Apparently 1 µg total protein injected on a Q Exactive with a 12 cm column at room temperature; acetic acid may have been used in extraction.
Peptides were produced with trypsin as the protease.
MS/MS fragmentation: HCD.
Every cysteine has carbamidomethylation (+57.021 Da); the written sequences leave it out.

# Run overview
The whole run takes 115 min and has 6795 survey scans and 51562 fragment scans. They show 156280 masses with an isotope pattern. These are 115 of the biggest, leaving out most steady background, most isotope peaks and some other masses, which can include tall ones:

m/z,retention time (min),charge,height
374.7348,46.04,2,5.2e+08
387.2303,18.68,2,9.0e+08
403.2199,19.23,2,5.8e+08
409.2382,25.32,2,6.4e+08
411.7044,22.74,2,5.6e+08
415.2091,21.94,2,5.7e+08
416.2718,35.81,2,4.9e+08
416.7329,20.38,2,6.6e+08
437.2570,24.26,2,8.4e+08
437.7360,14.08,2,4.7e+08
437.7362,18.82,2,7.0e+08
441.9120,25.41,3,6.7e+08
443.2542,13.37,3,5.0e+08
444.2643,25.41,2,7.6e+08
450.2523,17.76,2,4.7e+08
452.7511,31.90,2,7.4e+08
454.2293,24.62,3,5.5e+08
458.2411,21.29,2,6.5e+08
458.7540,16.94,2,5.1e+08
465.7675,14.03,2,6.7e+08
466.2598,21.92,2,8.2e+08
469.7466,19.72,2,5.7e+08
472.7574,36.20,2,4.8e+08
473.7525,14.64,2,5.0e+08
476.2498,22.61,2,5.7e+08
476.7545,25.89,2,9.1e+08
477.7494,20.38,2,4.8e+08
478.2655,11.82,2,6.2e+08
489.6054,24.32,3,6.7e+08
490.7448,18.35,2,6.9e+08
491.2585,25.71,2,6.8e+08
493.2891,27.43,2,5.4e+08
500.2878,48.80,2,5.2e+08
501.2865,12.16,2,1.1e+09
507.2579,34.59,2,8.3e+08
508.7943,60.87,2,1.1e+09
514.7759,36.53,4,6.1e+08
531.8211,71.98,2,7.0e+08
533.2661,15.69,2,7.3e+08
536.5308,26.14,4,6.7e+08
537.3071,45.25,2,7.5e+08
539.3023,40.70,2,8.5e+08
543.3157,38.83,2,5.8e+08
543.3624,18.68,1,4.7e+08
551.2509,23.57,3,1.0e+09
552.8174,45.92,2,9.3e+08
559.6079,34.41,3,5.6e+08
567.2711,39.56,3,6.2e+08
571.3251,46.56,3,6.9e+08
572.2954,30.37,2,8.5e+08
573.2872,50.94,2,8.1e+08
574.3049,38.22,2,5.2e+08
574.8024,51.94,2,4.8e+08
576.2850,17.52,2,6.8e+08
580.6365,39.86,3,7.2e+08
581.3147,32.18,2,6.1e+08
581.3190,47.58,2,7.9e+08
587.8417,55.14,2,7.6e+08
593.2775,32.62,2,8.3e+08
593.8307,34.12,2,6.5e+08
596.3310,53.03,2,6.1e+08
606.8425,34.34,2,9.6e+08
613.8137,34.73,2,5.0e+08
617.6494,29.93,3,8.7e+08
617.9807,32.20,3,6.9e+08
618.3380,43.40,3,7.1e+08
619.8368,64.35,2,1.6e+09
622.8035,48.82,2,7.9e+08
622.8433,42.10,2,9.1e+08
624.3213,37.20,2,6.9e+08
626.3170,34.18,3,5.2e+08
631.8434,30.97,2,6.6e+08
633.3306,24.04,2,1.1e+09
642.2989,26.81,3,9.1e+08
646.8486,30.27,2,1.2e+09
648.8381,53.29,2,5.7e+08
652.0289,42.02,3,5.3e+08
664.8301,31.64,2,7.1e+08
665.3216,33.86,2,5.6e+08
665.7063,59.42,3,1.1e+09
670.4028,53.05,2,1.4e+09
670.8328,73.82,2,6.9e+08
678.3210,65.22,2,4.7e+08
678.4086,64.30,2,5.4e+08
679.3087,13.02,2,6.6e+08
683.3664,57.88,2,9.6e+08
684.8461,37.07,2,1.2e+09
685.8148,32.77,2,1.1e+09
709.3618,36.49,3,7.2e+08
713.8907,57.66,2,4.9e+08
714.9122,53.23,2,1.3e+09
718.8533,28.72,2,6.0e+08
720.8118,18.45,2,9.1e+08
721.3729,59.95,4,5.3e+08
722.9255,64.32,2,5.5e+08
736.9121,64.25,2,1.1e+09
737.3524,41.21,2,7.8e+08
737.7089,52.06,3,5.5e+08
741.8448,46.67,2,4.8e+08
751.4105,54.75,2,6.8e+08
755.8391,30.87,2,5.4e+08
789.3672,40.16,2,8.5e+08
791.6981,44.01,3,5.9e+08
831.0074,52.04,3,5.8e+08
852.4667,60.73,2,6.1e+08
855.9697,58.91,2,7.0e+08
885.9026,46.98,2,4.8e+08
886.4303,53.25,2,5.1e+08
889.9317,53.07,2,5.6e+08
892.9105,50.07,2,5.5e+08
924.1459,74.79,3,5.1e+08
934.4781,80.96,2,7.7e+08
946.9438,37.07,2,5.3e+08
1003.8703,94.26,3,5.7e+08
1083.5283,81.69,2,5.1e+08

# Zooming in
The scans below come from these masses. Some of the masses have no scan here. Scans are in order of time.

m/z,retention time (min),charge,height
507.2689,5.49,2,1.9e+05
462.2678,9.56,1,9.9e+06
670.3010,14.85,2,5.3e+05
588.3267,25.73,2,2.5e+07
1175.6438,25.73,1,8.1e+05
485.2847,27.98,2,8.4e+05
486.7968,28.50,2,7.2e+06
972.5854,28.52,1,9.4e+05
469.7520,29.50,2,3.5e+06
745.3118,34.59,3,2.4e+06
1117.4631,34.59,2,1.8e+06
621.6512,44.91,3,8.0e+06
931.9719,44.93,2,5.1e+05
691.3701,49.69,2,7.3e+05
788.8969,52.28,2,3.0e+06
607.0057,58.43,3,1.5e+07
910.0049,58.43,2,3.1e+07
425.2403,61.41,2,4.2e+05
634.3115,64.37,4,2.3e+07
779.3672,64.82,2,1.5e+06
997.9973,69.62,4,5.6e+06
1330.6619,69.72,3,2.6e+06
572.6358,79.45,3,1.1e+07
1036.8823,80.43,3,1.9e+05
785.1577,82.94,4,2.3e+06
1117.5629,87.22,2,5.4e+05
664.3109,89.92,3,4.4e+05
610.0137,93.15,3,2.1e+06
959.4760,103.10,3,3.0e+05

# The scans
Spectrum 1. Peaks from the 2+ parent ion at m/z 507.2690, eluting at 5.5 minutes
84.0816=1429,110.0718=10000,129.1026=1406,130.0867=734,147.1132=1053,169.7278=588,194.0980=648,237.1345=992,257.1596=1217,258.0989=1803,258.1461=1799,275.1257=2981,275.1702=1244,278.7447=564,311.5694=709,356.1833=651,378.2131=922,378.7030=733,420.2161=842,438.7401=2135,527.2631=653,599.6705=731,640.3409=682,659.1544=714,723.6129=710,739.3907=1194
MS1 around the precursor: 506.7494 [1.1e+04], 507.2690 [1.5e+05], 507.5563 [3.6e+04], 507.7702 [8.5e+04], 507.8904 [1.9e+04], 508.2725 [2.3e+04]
Fragment matches:
147.1132	y1 +K
275.1702	y2 +Q
527.2631	y4 +HD
640.3409	y5 +L
438.7401	y7^2 +HV
275.1257	b2 +HH
129.1026	y1-18
130.0867	y1-17
257.1596	y2-18
258.1461	y2-17
356.1833	b3-18
237.1345	int HV
84.0816	immonium K-17
110.0718	immonium H
Plausible peptides:
1) HHVLHDQK (0.95)

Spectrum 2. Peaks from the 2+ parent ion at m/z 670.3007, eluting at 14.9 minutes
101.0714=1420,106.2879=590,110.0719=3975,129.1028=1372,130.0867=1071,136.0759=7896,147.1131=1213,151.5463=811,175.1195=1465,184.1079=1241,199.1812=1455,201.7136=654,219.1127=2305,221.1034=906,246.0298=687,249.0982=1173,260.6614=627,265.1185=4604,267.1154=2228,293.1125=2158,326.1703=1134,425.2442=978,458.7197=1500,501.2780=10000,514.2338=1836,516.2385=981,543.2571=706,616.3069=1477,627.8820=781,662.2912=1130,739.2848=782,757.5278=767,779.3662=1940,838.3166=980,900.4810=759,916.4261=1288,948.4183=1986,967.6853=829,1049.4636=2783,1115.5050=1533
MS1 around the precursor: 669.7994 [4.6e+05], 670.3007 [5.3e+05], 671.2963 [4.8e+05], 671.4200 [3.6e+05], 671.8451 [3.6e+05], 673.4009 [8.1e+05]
Fragment matches:
175.1195	y1 +R
501.2780	y4 +PQT
616.3069	y5 +D
779.3662	y6 +Y
916.4261	y7 +H
458.7197	y7^2
838.3166	b6
514.2338	y8-17^2
267.1154	a2
101.0714	immonium Q
110.0719	immonium H
136.0759	immonium Y
Plausible peptides:
1) YMQHYDPQTR picked at isotope +1 (0.99)

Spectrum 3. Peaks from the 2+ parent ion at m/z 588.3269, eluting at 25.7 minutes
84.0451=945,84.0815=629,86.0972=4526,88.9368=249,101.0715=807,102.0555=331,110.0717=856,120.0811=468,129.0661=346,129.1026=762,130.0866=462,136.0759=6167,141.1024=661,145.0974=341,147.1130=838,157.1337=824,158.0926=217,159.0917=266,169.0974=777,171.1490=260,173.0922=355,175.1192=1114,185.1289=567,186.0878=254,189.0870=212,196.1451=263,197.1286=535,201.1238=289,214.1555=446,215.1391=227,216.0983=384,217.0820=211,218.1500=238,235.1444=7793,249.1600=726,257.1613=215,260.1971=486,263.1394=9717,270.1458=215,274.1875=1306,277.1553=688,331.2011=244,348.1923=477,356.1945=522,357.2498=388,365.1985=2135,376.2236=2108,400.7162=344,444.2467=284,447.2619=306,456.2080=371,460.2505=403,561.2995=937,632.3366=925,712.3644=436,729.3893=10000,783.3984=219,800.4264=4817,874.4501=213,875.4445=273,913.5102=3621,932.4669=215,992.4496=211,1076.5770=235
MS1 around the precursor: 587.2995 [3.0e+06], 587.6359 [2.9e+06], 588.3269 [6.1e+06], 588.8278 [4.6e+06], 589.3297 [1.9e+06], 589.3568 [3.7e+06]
Fragment matches:
175.1192	y1 +R
274.1875	y2 +V
460.2505	y4 +GE
561.2995	y5 +T
632.3366	y6 +A
729.3893	y7 +P
365.1985	y7^2
800.4264	y8 +A
400.7162	y8^2
913.5102	y9 +I
1076.5770	y10 +Y
263.1394	b2 +VY
376.2236	b3 +I
447.2619	b4 +A
158.0926	y1-17
257.1613	y2-17
712.3644	y7-17
356.1945	y7-18^2
783.3984	y8-17
235.1444	a2
141.1024	int AP-28
145.0974	int AT-28
157.1337	int IA-28
169.0974	int AP
173.0922	int AT
185.1289	int IA
249.1600	int YI-28
270.1458	int PAT
277.1553	int YI
348.1923	int YIA
456.2080	int PATGE
84.0451	immonium E-18
86.0972	immonium L/I
102.0555	immonium E
136.0759	immonium Y
Plausible peptides:
1) VYIAPATGEVR (0.99)

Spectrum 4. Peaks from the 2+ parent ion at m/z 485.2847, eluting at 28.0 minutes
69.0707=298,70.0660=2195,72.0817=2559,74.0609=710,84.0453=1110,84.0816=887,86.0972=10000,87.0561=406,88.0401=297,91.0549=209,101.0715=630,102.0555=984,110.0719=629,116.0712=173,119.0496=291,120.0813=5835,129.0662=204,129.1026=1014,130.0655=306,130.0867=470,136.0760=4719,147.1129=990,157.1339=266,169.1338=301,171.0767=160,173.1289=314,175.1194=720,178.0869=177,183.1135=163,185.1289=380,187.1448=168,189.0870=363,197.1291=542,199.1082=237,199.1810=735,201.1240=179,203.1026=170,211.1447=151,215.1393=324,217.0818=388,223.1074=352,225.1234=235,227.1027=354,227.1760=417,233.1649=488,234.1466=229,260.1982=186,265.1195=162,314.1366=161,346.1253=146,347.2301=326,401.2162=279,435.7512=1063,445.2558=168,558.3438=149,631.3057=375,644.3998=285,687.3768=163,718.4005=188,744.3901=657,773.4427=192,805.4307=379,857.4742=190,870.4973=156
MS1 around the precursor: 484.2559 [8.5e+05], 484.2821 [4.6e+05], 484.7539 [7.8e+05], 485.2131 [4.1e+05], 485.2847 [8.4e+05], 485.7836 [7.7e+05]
Fragment matches:
147.1129	y1 +K
234.1466	y2 +S
347.2301	y3 +L
644.3998	y6 +SPL
773.4427	y7 +E
870.4973	y8 +P
435.7512	y8^2
197.1291	b2 +VP
129.1026	y1-18
130.0867	y1-17
169.1338	a2
173.1289	int LS-28
183.1135	int LS-18
189.0870	int ES-28
199.1082	int PE-28
199.1810	int LL-28
201.1240	int LS
211.1447	int PL
217.0818	int ES
227.1027	int PE
227.1760	int LL
314.1366	int PES
70.0660	immonium P
72.0817	immonium V
84.0453	immonium E-18
84.0816	immonium K-17
86.0972	immonium L/I
102.0555	immonium E
Plausible peptides:
1) VPESPLLSK (0.99)

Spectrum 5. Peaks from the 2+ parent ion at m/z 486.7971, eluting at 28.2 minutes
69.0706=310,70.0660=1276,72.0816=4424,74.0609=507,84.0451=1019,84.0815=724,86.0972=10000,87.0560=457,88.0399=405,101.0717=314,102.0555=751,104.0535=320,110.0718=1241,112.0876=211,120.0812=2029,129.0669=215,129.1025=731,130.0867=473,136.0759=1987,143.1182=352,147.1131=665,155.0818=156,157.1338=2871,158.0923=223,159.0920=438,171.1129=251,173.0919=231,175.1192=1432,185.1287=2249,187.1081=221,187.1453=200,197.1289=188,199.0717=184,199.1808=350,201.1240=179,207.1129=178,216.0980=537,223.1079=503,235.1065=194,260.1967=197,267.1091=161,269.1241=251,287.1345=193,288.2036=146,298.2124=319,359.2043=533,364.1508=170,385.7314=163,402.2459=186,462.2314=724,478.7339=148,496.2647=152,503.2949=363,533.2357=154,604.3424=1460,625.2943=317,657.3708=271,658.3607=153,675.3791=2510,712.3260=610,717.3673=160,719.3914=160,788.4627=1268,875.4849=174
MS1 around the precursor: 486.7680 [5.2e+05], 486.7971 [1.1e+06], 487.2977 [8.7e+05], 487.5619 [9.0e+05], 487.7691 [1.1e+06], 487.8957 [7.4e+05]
Fragment matches:
175.1192	y1 +R
288.2036	y2 +L
503.2949	y4 +SQ
604.3424	y5 +T
675.3791	y6 +A
788.4627	y7 +I
185.1287	b2 +AL
298.2124	b3 +I
158.0923	y1-17
657.3708	y6-18
385.7314	y7-18^2
157.1338	a2
155.0818	int AT-18
173.0919	int AT
216.0980	int SQ
74.0609	immonium T
84.0451	immonium Q-17
86.0972	immonium L/I
101.0717	immonium Q
112.0876	immonium R-17
Plausible peptides:
1) ALIATSQLR (0.99)

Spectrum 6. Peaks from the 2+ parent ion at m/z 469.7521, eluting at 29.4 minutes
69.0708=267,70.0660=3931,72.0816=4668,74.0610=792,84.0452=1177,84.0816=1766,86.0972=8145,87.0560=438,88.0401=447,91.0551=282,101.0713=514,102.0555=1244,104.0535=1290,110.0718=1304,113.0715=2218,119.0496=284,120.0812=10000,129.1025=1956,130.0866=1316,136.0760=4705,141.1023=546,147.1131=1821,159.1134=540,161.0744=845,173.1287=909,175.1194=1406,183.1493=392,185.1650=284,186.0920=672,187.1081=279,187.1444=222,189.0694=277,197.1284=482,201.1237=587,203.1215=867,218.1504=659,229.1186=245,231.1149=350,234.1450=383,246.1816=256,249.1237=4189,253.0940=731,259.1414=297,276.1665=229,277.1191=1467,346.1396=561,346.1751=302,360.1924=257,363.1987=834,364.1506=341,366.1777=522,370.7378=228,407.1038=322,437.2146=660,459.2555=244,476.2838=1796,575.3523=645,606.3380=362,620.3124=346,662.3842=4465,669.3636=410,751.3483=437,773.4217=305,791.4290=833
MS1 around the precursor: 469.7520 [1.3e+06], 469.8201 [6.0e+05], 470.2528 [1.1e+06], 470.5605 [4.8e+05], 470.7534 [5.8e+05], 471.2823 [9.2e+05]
Fragment matches:
175.1194	y1 +R
276.1665	y2 +T
363.1987	y3 +S
476.2838	y4 +L
575.3523	y5 +V
662.3842	y6 +S
791.4290	y7 +E
277.1191	b2 +FE
364.1506	b3 +S
259.1414	y2-17
346.1751	y3-17
459.2555	y4-17
773.4217	y7-18
346.1396	b3-18
249.1237	a2
159.1134	int SV-28
173.1287	int LS-28
187.1081	int SV
201.1237	int LS
72.0816	immonium V
74.0610	immonium T
84.0452	immonium E-18
86.0972	immonium L/I
102.0555	immonium E
120.0812	immonium F
Plausible peptides:
1) FESVLSTR (0.99)

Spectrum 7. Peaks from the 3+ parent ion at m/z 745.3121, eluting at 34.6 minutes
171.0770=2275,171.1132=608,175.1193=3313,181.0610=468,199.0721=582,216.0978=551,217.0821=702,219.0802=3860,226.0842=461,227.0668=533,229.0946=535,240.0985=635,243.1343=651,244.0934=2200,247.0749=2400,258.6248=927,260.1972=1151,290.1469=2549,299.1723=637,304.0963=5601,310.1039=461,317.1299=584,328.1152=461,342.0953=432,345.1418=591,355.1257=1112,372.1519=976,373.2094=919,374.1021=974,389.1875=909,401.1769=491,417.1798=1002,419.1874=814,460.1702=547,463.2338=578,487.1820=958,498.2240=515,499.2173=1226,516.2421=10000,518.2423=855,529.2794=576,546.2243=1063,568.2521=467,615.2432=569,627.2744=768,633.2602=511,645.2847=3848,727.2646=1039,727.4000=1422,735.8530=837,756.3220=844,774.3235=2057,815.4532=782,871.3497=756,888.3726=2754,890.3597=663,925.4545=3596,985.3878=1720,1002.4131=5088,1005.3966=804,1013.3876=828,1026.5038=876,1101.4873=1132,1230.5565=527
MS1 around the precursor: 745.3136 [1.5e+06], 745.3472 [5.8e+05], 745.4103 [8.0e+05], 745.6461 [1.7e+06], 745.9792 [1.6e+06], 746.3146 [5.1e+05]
Fragment matches:
175.1193	y1 +R
290.1469	y2 +D
419.1874	y3 +E
516.2421	y4 +P
258.6248	y4^2
645.2847	y5 +E
774.3235	y6 +E
888.3726	y7 +N
1002.4131	y8 +N
1101.4873	y9 +V
247.0749	b2 +DM
304.0963	b3 +G
417.1798	b4 +L
546.2243	b5 +E
633.2602	b6 +S
890.3597	b8 +EQ
401.1769	y3-18
499.2173	y4-17
627.2744	y5-18
756.3220	y6-18
871.3497	y7-17
985.3878	y8-17
615.2432	b6-18
219.0802	a2
389.1875	a4
171.1132	int GL
199.0721	int ES-18
216.0978	int QD-28
217.0821	int ES
229.0946	int NN
243.1343	int LE
244.0934	int QD
345.1418	int SEQ
372.1519	int QDQ
460.1702	int SEQD
487.1820	int NNEE
Plausible peptides:
1) DMGLESEQDQVNNEEPEDR (0.99)
Looks chimeric with: GMQFTPPVNCPNK (2+, m/z 745.35): b3 317.1299, y4 518.2423, y8 925.4545, y9 1026.5038

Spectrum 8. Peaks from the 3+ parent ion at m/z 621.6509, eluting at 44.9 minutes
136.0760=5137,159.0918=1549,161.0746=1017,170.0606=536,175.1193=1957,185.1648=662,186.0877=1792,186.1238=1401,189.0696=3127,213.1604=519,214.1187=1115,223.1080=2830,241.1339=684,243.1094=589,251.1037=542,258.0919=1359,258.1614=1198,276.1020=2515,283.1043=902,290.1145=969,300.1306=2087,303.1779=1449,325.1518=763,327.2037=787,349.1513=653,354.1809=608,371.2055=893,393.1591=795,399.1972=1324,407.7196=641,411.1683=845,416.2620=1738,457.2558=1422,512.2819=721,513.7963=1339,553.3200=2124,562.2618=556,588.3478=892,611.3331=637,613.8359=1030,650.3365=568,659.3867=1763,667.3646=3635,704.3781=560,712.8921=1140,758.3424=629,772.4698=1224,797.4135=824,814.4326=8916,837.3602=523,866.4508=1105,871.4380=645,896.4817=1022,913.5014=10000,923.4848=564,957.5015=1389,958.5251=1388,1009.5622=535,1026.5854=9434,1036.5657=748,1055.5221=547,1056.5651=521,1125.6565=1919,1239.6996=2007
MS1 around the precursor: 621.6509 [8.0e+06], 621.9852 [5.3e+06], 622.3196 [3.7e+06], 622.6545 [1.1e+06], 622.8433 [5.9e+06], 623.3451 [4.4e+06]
Fragment matches:
175.1193	y1 +R
303.1779	y2 +Q
416.2620	y3 +L
553.3200	y4 +H
667.3646	y5 +N
814.4326	y6 +F
407.7196	y6^2
913.5014	y7 +V
457.2558	y7^2
1026.5854	y8 +I
513.7963	y8^2
1125.6565	y9 +V
1239.6996	y10 +N
712.8921	y12^2 +GQ
866.4508	y15^2 +GSY
189.0696	b2 +MG
276.1020	b3 +S
837.3602	b8
650.3365	y5-17
797.4135	y6-17
896.4817	y7-17
1009.5622	y8-17
704.3781	y12-17^2
258.0919	b3-18
161.0746	a2
185.1648	int VI-28
186.0877	int GQ
186.1238	int NV-28
213.1604	int VI
214.1187	int NV
223.1080	int SY-28
243.1094	int QN
251.1037	int SY
300.1306	int GQN
327.2037	int NVI
349.1513	int YGQ
399.1972	int GQNV
136.0760	immonium Y
Plausible peptides:
1) MGSYGQNVIVFNHLQR (0.99)

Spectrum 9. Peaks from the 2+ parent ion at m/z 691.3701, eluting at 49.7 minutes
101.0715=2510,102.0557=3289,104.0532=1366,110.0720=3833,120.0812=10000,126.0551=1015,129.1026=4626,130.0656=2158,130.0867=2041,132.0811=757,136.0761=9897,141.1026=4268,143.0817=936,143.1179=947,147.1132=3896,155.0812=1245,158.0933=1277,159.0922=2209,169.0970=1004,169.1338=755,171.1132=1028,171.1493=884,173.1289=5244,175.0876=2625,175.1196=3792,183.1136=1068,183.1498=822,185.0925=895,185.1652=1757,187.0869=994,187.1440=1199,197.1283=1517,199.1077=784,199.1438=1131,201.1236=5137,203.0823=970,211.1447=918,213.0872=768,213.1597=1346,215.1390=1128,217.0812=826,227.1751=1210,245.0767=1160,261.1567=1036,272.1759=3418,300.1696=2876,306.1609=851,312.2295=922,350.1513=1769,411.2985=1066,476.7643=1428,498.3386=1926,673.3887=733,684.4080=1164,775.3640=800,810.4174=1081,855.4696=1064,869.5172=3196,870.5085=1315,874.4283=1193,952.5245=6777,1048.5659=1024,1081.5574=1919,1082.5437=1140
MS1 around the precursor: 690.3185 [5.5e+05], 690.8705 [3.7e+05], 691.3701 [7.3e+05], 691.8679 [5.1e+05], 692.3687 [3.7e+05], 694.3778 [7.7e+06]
Fragment matches: -
Plausible peptides: unknown

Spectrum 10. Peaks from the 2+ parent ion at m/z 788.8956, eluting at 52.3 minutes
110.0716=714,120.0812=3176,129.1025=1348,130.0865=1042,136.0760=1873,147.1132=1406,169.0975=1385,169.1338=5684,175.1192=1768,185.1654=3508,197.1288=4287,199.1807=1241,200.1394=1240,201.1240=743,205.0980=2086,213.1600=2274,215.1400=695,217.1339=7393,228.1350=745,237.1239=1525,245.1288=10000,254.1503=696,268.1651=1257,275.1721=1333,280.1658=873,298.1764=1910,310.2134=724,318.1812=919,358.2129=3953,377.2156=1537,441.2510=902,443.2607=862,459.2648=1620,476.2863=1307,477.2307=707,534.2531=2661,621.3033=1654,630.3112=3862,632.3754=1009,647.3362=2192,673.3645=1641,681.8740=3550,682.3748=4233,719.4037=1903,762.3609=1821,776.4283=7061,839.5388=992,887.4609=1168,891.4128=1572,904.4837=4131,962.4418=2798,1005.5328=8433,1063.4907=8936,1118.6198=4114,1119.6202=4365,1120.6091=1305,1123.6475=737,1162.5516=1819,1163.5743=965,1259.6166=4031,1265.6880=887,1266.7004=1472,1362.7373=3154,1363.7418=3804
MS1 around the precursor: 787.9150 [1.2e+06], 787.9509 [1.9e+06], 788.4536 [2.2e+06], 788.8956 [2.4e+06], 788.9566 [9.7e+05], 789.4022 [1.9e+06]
Fragment matches:
147.1132	y1 +K
275.1721	y3 +GA
477.2307	y5 +SD
534.2531	y6 +G
647.3362	y7 +L
762.3609	y8 +D
891.4128	y9 +E
962.4418	y10 +A
1063.4907	y11 +T
1162.5516	y12 +V
1259.6166	y13 +P
630.3112	y13^2
205.0980	b2 +FG
318.1812	b3 +L
129.1025	y1-18
130.0865	y1-17
200.1394	y2-18
201.1240	y2-17
621.3033	y13-18^2
268.1651	int GLP
280.1658	int PVT-18
298.1764	int PVT
120.0812	immonium F
Plausible peptides:
1) FGLPVTAEDLGSDGAK (0.99)
Looks chimeric with: IVPFLTQGSGVVTTR (2+, m/z 787.95): y1 175.1192, b2 213.1600, b3 310.2134, y3 377.2156, y4 476.2863, y6 632.3754, y7 719.4037, y8 776.4283, y9 904.4837, y10 1005.5328, y11 1118.6198, y12 1265.6880, y13 1362.7373

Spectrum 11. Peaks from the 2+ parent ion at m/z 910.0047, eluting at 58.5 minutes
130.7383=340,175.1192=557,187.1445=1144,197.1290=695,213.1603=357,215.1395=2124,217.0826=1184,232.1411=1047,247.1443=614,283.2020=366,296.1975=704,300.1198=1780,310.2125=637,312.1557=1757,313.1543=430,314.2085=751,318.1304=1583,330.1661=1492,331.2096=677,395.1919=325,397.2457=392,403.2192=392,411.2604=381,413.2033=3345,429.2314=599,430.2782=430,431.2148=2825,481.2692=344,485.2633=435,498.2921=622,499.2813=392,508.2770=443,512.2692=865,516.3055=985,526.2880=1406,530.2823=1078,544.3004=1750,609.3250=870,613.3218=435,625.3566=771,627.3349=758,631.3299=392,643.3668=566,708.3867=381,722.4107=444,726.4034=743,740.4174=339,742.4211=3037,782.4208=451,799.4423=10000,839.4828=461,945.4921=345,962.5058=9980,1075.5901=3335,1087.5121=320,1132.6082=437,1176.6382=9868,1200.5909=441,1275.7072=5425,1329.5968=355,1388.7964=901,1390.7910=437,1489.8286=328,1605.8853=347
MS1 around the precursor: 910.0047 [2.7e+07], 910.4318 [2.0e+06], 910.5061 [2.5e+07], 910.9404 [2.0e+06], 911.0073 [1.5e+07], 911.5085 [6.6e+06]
Fragment matches:
175.1192	y1 +R
232.1411	y2 +G
331.2096	y3 +V
430.2782	y4 +V
742.4211	y7 +PNT
799.4423	y8 +G
962.5058	y9 +Y
1075.5901	y10 +L
1176.6382	y11 +T
1275.7072	y12 +V
1388.7964	y13 +L
1489.8286	y14 +T
215.1395	b2 +LT
330.1661	b3 +D
431.2148	b4 +T
544.3004	b5 +L
643.3668	b6 +V
782.4208	y8-17
197.1290	b2-18
312.1557	b3-18
413.2033	b4-18
526.2880	b5-18
625.3566	b6-18
726.4034	b7-18
839.4828	b8-18
187.1445	a2
403.2192	a4
516.3055	a5
213.1603	int LV
217.0826	int TD
296.1975	int TLV-18
300.1198	int TDT-18
314.2085	int TLV
318.1304	int TDT
429.2314	int DTLV
Plausible peptides:
1) LTDTLVTLYGPNTVVGR (0.99)

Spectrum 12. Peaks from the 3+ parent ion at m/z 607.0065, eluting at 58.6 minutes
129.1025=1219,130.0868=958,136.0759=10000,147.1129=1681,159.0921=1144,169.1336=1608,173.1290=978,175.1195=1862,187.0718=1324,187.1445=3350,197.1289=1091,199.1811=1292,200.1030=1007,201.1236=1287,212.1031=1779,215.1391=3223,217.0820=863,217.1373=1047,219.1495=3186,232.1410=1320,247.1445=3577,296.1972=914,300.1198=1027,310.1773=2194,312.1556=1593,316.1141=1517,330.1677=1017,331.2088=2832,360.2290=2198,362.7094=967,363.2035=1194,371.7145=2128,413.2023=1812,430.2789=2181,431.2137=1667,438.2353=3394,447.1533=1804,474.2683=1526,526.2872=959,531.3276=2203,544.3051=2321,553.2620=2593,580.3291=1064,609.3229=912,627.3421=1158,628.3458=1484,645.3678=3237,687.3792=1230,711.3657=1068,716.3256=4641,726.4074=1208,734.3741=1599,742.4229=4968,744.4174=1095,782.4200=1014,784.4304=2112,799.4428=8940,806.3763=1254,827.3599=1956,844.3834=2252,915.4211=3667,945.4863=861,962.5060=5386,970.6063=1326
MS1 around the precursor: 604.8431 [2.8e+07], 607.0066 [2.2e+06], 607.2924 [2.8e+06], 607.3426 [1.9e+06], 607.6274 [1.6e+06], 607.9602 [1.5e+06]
The same neutral mass as scan 11, at another charge and at about the same time. Recurring here: that scan's b5, y1, y2, y3, y4, y7, y8 and y9.
Fragment matches:
175.1195	y1 +R
232.1410	y2 +G
331.2088	y3 +V
430.2789	y4 +V
531.3276	y5 +T
645.3678	y6 +N
742.4229	y7 +P
371.7145	y7^2
799.4428	y8 +G
962.5060	y9 +Y
215.1391	b2 +LT
330.1677	b3 +D
431.2137	b4 +T
544.3051	b5 +L
744.4174	b7 +VT
628.3458	y6-17
362.7094	y7-18^2
363.2035	y7-17^2
782.4200	y8-17
945.4863	y9-17
197.1289	b2-18
312.1556	b3-18
413.2023	b4-18
526.2872	b5-18
726.4074	b7-18
187.1445	a2
173.1290	int VT-28
201.1236	int VT
212.1031	int PN
217.0820	int TD
136.0759	immonium Y
Plausible peptides:
1) LTDTLVTLYGPNTVVGR (0.99)
Looks chimeric with: VFLMGEEVAQYDGAYK (3+, m/z 607.29): y1 147.1129, b2 247.1445, y2 310.1773, b3 360.2290, y4 438.2353, y5 553.2620, y6 716.3256, b7 806.3763, y7 844.3834, y8 915.4211

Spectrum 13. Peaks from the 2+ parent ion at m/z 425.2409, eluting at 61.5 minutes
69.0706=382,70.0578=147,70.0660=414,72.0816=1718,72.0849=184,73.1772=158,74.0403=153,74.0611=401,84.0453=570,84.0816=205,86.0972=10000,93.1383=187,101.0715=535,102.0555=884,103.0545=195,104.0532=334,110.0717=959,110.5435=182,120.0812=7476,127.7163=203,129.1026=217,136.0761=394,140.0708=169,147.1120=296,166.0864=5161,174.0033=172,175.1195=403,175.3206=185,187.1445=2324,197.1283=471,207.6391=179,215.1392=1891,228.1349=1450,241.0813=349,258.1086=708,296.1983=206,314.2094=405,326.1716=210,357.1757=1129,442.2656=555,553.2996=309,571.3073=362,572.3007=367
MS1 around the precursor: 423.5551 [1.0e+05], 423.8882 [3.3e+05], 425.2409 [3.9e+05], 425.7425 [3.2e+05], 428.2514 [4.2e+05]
Fragment matches:
166.0864	y1 +F
215.1392	b2 +TI
314.2094	b3 +V
442.2656	b4 +Q
571.3073	b5 +E
197.1283	b2-18
296.1983	b3-18
553.2996	b5-18
74.0611	a1
187.1445	a2
228.1349	int VQ
258.1086	int QE
357.1757	int VQE
72.0816	immonium V
84.0453	immonium E-18
86.0972	immonium L/I
101.0715	immonium Q
102.0555	immonium E
120.0812	immonium F
Plausible peptides:
1) TIVQEIF (0.98)

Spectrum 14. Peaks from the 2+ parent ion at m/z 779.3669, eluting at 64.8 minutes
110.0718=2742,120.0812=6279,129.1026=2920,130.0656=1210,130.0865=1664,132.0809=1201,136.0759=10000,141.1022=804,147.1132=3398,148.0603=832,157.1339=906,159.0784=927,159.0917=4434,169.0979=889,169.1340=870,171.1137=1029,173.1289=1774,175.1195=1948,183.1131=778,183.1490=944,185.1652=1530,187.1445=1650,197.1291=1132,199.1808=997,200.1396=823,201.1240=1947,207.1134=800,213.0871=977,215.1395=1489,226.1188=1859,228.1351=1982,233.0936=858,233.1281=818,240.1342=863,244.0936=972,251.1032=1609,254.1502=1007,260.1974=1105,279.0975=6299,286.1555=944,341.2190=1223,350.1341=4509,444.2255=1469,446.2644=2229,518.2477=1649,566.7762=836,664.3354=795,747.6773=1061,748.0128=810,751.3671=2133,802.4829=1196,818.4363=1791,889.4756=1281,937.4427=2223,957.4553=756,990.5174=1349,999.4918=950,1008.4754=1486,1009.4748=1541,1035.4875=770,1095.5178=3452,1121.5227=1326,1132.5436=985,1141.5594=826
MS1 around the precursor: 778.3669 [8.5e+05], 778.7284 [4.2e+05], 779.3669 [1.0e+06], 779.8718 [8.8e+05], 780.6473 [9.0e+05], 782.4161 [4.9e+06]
Fragment matches:
147.1132	y1 +K
446.2644	y4 +GLE
664.3354	y6 +SM
751.3671	y7 +S
937.4427	y8 +W
1008.4754	y9 +A
1095.5178	y10 +S
279.0975	b2 +YD
350.1341	b3 +A
129.1026	y1-18
130.0865	y1-17
251.1032	a2
136.0759	immonium Y
159.0917	immonium W
1009.4748	y9 iso1
Plausible peptides:
1) YDALSAWSSMGLEK (0.98)

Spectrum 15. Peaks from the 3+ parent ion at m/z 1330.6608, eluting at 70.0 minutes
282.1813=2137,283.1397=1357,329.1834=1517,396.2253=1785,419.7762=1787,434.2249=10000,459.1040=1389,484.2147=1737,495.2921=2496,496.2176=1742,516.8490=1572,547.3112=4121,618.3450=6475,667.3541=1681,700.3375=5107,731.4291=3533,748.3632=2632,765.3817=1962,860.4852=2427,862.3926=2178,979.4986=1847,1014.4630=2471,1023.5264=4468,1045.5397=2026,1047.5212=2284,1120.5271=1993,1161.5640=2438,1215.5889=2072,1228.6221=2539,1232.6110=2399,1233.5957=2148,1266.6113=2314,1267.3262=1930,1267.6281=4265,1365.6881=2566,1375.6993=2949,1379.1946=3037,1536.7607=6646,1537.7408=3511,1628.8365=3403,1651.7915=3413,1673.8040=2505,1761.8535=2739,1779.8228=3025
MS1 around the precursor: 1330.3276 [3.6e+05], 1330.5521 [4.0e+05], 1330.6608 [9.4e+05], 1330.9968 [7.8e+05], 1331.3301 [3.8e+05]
Fragment matches:
434.2249	y4
547.3112	y5 +I
618.3450	y6 +A
731.4291	y7 +I
860.4852	y8 +E
1023.5264	y9 +Y
1266.6113	y11 +QD
1365.6881	y12 +V
1536.7607	y14 +GN
1651.7915	y15 +N(deam)
1779.8228	y16 +Q
1379.1946	y26^2
700.3375	b7
1161.5640	b11
1232.6110	b12 +A
329.1834	y3-18
1761.8535	y16-18
1215.5889	b12-17
282.1813	int PIA
283.1397	int PAN
396.2253	int PIAN
484.2147	int PANNS
495.2921	int PIANV
Plausible peptides:
1) WAASGQVVQSFAPANNSPIANVQN(deam)GNVQDYEIAISEAK picked at isotope +1 (0.60)
2) WAASGQVVQSFAPANNSPIANVQNGN(deam)VQDYEIAISEAK picked at isotope +1 (0.25)

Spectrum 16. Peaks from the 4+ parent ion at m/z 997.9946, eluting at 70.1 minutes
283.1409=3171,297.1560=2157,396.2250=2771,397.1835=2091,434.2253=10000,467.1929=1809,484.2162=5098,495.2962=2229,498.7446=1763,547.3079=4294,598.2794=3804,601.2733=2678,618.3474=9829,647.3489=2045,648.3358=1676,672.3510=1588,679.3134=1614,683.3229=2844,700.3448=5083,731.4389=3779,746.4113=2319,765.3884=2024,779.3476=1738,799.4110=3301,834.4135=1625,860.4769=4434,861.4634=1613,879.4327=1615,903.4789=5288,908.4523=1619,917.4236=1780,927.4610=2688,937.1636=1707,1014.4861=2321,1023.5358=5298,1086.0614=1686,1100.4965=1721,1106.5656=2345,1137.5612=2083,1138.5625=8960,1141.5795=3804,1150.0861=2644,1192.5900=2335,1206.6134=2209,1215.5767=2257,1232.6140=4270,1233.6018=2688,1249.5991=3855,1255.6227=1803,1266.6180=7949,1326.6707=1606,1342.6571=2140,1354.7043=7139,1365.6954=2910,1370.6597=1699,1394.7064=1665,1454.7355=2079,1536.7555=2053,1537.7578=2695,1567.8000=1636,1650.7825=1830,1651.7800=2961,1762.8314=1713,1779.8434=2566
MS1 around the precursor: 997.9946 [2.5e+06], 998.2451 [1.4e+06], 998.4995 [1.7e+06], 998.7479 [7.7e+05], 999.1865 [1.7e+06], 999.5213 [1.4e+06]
Fragment matches:
434.2253	y4
547.3079	y5 +I
618.3474	y6 +A
731.4389	y7 +I
860.4769	y8 +E
1023.5358	y9 +Y
1138.5625	y10 +D
1266.6180	y11 +Q
1365.6954	y12 +V
1536.7555	y14 +GN
1651.7800	y15 +N(deam)
1779.8434	y16 +Q
1137.5612	y21^2
601.2733	b6
700.3448	b7 +V
799.4110	b8 +V
927.4610	b9 +Q
1014.4861	b10 +S
1232.6140	b12 +FA
1249.5991	y11-17
1762.8314	y16-17
1370.6597	y26-17^2
683.3229	b7-17
1215.5767	b12-17
672.3510	a7
283.1409	int PAN
396.2250	int PIAN
397.1835	int PANN
484.2162	int PANNS
495.2962	int PIANV
1537.7578	y14 iso1
Plausible peptides:
1) WAASGQVVQSFAPANNSPIANVQN(deam)GNVQDYEIAISEAK (0.90)

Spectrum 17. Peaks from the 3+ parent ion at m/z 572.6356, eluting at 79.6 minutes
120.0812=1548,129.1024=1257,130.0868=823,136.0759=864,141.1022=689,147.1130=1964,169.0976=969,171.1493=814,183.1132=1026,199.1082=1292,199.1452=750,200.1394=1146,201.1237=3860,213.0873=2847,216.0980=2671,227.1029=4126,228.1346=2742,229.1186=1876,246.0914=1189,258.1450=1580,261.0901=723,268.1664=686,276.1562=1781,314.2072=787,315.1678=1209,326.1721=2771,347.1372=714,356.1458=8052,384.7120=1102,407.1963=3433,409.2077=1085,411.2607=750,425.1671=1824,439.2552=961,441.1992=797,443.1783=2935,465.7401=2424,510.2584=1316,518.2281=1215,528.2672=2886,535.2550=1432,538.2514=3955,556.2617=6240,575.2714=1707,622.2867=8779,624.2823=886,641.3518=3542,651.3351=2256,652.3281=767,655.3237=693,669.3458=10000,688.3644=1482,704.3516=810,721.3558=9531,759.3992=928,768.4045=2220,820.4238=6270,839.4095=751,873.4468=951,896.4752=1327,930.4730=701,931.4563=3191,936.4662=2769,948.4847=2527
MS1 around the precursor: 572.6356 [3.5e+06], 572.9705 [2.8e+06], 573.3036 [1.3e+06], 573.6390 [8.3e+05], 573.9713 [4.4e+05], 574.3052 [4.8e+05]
Fragment matches:
147.1130	y1 +K
276.1562	y2 +E
407.1963	y3 +M
535.2550	y4 +Q
622.2867	y5 +S
721.3558	y6 +V
820.4238	y7 +V
948.4847	y8 +Q
227.1029	b2 +PE
356.1458	b3 +E
443.1783	b4 +S
556.2617	b5 +L
669.3458	b6 +L
896.4752	b8 +VQ
129.1024	y1-18
130.0868	y1-17
258.1450	y2-18
518.2281	y4-17
930.4730	y8-18
931.4563	y8-17
465.7401	y8-18^2
425.1671	b4-18
538.2514	b5-18
651.3351	b6-18
199.1082	a2
528.2672	a5
641.3518	a6
171.1493	int VV-28
183.1132	int SL-18
199.1452	int VV
200.1394	int VQ-28
201.1237	int SL
216.0980	int SQ
228.1346	int VQ
261.0901	int ME
314.2072	int SLL
315.1678	int VSQ
347.1372	int SQM
Plausible peptides:
1) PEESLLVQVVSQMEK (0.99)

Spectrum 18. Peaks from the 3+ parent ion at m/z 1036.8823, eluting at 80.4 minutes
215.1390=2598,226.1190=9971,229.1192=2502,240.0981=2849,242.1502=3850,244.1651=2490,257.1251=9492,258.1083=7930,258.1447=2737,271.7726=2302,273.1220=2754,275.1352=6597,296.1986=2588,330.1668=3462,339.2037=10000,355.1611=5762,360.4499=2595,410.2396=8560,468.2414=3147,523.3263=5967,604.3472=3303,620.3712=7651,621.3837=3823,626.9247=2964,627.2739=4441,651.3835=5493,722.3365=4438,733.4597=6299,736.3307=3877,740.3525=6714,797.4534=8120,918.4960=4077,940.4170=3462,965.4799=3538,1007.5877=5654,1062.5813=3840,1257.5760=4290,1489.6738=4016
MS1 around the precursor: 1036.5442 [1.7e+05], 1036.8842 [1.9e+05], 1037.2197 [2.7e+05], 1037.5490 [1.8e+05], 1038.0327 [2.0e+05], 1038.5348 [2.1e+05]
Fragment matches:
275.1352	y2 +QQ
797.4534	y7
1007.5877	y9 +PL
273.1220	b3 +GTN
627.2739	b6 +PEQ
740.3525	b7 +I
257.1251	y2-18
258.1083	y2-17
330.1668	int TVE
339.2037	int LPQ
355.1611	int PEQ
410.2396	int PQLA
523.3263	int PQLAI
651.3835	int PQLAIQ
Plausible peptides:
1) GTNPEQISSTLSTDGVLTVEAPLPQLAIQQ picked at isotope +1 (0.60)

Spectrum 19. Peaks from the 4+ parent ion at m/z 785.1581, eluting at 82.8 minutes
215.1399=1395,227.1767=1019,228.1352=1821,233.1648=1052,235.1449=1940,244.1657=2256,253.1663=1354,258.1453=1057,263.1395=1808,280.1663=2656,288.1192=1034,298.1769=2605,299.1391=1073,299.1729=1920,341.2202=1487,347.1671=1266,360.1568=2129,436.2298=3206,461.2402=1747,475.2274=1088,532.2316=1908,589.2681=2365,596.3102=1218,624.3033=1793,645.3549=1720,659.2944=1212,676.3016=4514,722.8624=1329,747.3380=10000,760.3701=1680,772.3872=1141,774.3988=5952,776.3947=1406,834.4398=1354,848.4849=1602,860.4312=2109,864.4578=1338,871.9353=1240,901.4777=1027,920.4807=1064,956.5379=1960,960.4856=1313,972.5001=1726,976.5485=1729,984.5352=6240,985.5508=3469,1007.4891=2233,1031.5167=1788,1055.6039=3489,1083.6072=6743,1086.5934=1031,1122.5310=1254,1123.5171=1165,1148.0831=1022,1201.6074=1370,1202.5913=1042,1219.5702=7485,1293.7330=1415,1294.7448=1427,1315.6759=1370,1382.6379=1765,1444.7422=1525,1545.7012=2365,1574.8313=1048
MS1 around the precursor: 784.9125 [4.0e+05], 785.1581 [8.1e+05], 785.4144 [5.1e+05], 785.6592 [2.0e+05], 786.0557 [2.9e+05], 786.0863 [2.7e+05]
Fragment matches:
347.1671	y3 +GDR
475.2274	y4 +Q
589.2681	y5 +N
676.3016	y6 +S
747.3380	y7 +A
860.4312	y8 +I
1007.4891	y9 +F
1122.5310	y10 +D
1219.5702	y11 +P
1382.6379	y12 +Y
1545.7012	y13 +Y
645.3549	b5
774.3988	b6 +E
436.2298	b7^2 +P
984.5352	b8 +I
1083.6072	b9 +V
1293.7330	b11 +PL
253.1663	b2-17
956.5379	a8
1055.6039	a9
280.1663	int LPS-18
298.1769	int LPS
360.1568	int PDF
461.2402	int PSIY
624.3033	int PSIYY
1294.7448	b11 iso1
Plausible peptides:
1) LRPFMEPIVPLPSIYYPDFIASNQGDR picked at isotope +2 (0.99)

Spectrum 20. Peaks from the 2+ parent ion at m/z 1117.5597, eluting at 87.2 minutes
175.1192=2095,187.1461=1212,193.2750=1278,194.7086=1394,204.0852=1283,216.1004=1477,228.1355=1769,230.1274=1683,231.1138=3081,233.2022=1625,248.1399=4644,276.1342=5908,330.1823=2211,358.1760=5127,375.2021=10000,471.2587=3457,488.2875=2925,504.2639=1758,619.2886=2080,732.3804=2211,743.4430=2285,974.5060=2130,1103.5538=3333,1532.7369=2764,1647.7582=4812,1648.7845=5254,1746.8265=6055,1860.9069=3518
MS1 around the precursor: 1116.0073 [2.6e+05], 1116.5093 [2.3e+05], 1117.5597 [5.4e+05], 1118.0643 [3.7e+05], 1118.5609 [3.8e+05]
Fragment matches:
504.2639	y4
619.2886	y5 +D
732.3804	y6 +I
974.5060	y8 +EL
1103.5538	y9 +E
1532.7369	y13
1647.7582	y14 +D
1746.8265	y15 +V
276.1342	b2 +QF
375.2021	b3 +V
488.2875	b4 +L
358.1760	b3-17
471.2587	b4-17
248.1399	a2
Plausible peptides:
1) QFVLVDESNVEELIDEVEK (0.99)

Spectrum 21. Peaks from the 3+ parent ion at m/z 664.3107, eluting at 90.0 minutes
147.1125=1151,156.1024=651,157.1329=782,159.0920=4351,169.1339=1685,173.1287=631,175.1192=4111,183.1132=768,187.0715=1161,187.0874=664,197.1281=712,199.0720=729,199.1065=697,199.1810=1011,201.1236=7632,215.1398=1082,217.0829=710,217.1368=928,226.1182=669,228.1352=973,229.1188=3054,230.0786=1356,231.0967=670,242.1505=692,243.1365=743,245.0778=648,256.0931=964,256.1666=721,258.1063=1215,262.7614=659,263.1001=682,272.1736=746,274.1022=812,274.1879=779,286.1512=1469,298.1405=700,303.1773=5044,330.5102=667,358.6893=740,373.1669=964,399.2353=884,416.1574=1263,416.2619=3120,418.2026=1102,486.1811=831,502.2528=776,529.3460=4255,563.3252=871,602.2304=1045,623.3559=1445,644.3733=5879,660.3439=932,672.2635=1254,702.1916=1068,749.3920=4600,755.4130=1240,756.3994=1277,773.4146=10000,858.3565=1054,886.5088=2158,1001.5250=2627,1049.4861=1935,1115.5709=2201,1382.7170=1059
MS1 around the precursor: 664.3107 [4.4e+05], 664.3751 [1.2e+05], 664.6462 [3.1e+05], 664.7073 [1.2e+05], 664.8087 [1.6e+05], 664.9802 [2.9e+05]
Fragment matches:
175.1192	y1 +R
303.1773	y2 +Q
416.2619	y3 +I
529.3460	y4 +I
644.3733	y5 +D
773.4146	y6 +E
1001.5250	y8 +DI
1115.5709	y9 +N
274.1022	b3 +GSE
286.1512	y2-17
399.2353	y3-17
256.0931	b3-18
486.1811	b5-18
672.2635	b6-18
199.0720	int SE-18
201.1236	int DI-28
215.1398	int IE-28
217.0829	int SE
229.1188	int DI
230.0786	int ND
231.0967	int ET
242.1505	int IQ
243.1365	int IE
245.0778	int ED
373.1669	int WW
416.1574	int WND
159.0920	immonium W
Plausible peptides:
1) GSEETWWNDIEDIIQR (0.99)

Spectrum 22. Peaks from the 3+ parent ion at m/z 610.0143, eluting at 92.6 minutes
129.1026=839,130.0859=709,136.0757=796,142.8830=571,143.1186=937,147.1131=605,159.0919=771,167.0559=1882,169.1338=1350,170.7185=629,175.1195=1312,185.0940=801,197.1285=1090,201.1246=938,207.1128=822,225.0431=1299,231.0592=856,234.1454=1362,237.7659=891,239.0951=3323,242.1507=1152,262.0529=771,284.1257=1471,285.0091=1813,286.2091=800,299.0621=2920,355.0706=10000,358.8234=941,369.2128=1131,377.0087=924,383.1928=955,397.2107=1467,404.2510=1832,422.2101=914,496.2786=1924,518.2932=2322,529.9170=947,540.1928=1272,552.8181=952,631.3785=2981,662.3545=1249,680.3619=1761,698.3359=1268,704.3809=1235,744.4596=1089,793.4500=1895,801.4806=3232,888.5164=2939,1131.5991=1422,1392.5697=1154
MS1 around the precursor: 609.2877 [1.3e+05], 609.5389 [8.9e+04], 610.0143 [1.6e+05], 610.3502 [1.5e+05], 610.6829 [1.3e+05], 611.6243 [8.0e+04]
Fragment matches: -
Plausible peptides: unassigned

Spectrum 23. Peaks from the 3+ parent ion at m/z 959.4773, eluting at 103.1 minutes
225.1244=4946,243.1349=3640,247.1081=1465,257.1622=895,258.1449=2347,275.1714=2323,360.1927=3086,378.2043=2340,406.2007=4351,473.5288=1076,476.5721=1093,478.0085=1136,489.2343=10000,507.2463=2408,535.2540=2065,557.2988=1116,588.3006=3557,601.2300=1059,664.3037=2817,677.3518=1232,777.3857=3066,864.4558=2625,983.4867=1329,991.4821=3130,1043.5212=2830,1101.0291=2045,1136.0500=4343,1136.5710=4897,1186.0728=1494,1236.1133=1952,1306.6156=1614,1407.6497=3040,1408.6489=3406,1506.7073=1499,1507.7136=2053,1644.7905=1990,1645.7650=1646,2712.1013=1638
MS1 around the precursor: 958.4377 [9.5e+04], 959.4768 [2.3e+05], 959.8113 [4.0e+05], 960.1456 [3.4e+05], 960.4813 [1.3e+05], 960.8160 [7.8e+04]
Fragment matches:
275.1714	y2 +QK
535.2540	y4 +EM
664.3037	y5 +E
777.3857	y6 +L
991.4821	y8 +DV
1306.6156	y10 +WE
1407.6497	y11 +T
1506.7073	y12 +V
1136.0500	y20^2
243.1349	b2 +(ac)-SL
406.2007	b3 +Y
507.2463	b4 +T
677.3518	b6 +VA
1236.1133	b22^2
257.1622	y2-18
258.1449	y2-17
225.1244	b2-18
489.2343	b4-18
588.3006	b5-18
378.2043	a3
1408.6489	y11 iso1
1507.7136	y12 iso1
Plausible peptides:
1) (ac)-SLYTVADGLLGTHVTWEDVLEEMQK (0.99)

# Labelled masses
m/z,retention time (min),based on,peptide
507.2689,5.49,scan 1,HHVLHDQK
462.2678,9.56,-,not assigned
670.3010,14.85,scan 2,YMQHYDPQTR picked at isotope +1
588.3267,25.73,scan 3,VYIAPATGEVR
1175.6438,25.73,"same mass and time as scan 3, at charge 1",VYIAPATGEVR
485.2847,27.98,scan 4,VPESPLLSK
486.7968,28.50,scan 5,ALIATSQLR
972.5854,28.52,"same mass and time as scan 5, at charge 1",ALIATSQLR
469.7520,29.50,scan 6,FESVLSTR
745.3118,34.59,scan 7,DMGLESEQDQVNNEEPEDR
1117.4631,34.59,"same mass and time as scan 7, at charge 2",DMGLESEQDQVNNEEPEDR
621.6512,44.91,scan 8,MGSYGQNVIVFNHLQR
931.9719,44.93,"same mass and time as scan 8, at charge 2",MGSYGQNVIVFNHLQR
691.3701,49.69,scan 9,not assigned
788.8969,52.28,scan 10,FGLPVTAEDLGSDGAK
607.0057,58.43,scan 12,LTDTLVTLYGPNTVVGR
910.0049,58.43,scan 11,LTDTLVTLYGPNTVVGR
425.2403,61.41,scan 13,TIVQEIF
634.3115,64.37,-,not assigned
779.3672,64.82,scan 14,YDALSAWSSMGLEK
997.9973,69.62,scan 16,WAASGQVVQSFAPANNSPIANVQN(deam)GNVQDYEIAISEAK
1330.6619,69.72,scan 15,WAASGQVVQSFAPANNSPIANVQN(deam)GNVQDYEIAISEAK picked at isotope +1 (uncertain)
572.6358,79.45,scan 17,PEESLLVQVVSQMEK
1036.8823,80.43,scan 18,GTNPEQISSTLSTDGVLTVEAPLPQLAIQQ picked at isotope +1 (uncertain)
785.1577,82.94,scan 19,LRPFMEPIVPLPSIYYPDFIASNQGDR picked at isotope +2
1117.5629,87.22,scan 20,QFVLVDESNVEELIDEVEK
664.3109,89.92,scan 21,GSEETWWNDIEDIIQR
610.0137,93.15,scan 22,not assigned
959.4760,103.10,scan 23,(ac)-SLYTVADGLLGTHVTWEDVLEEMQK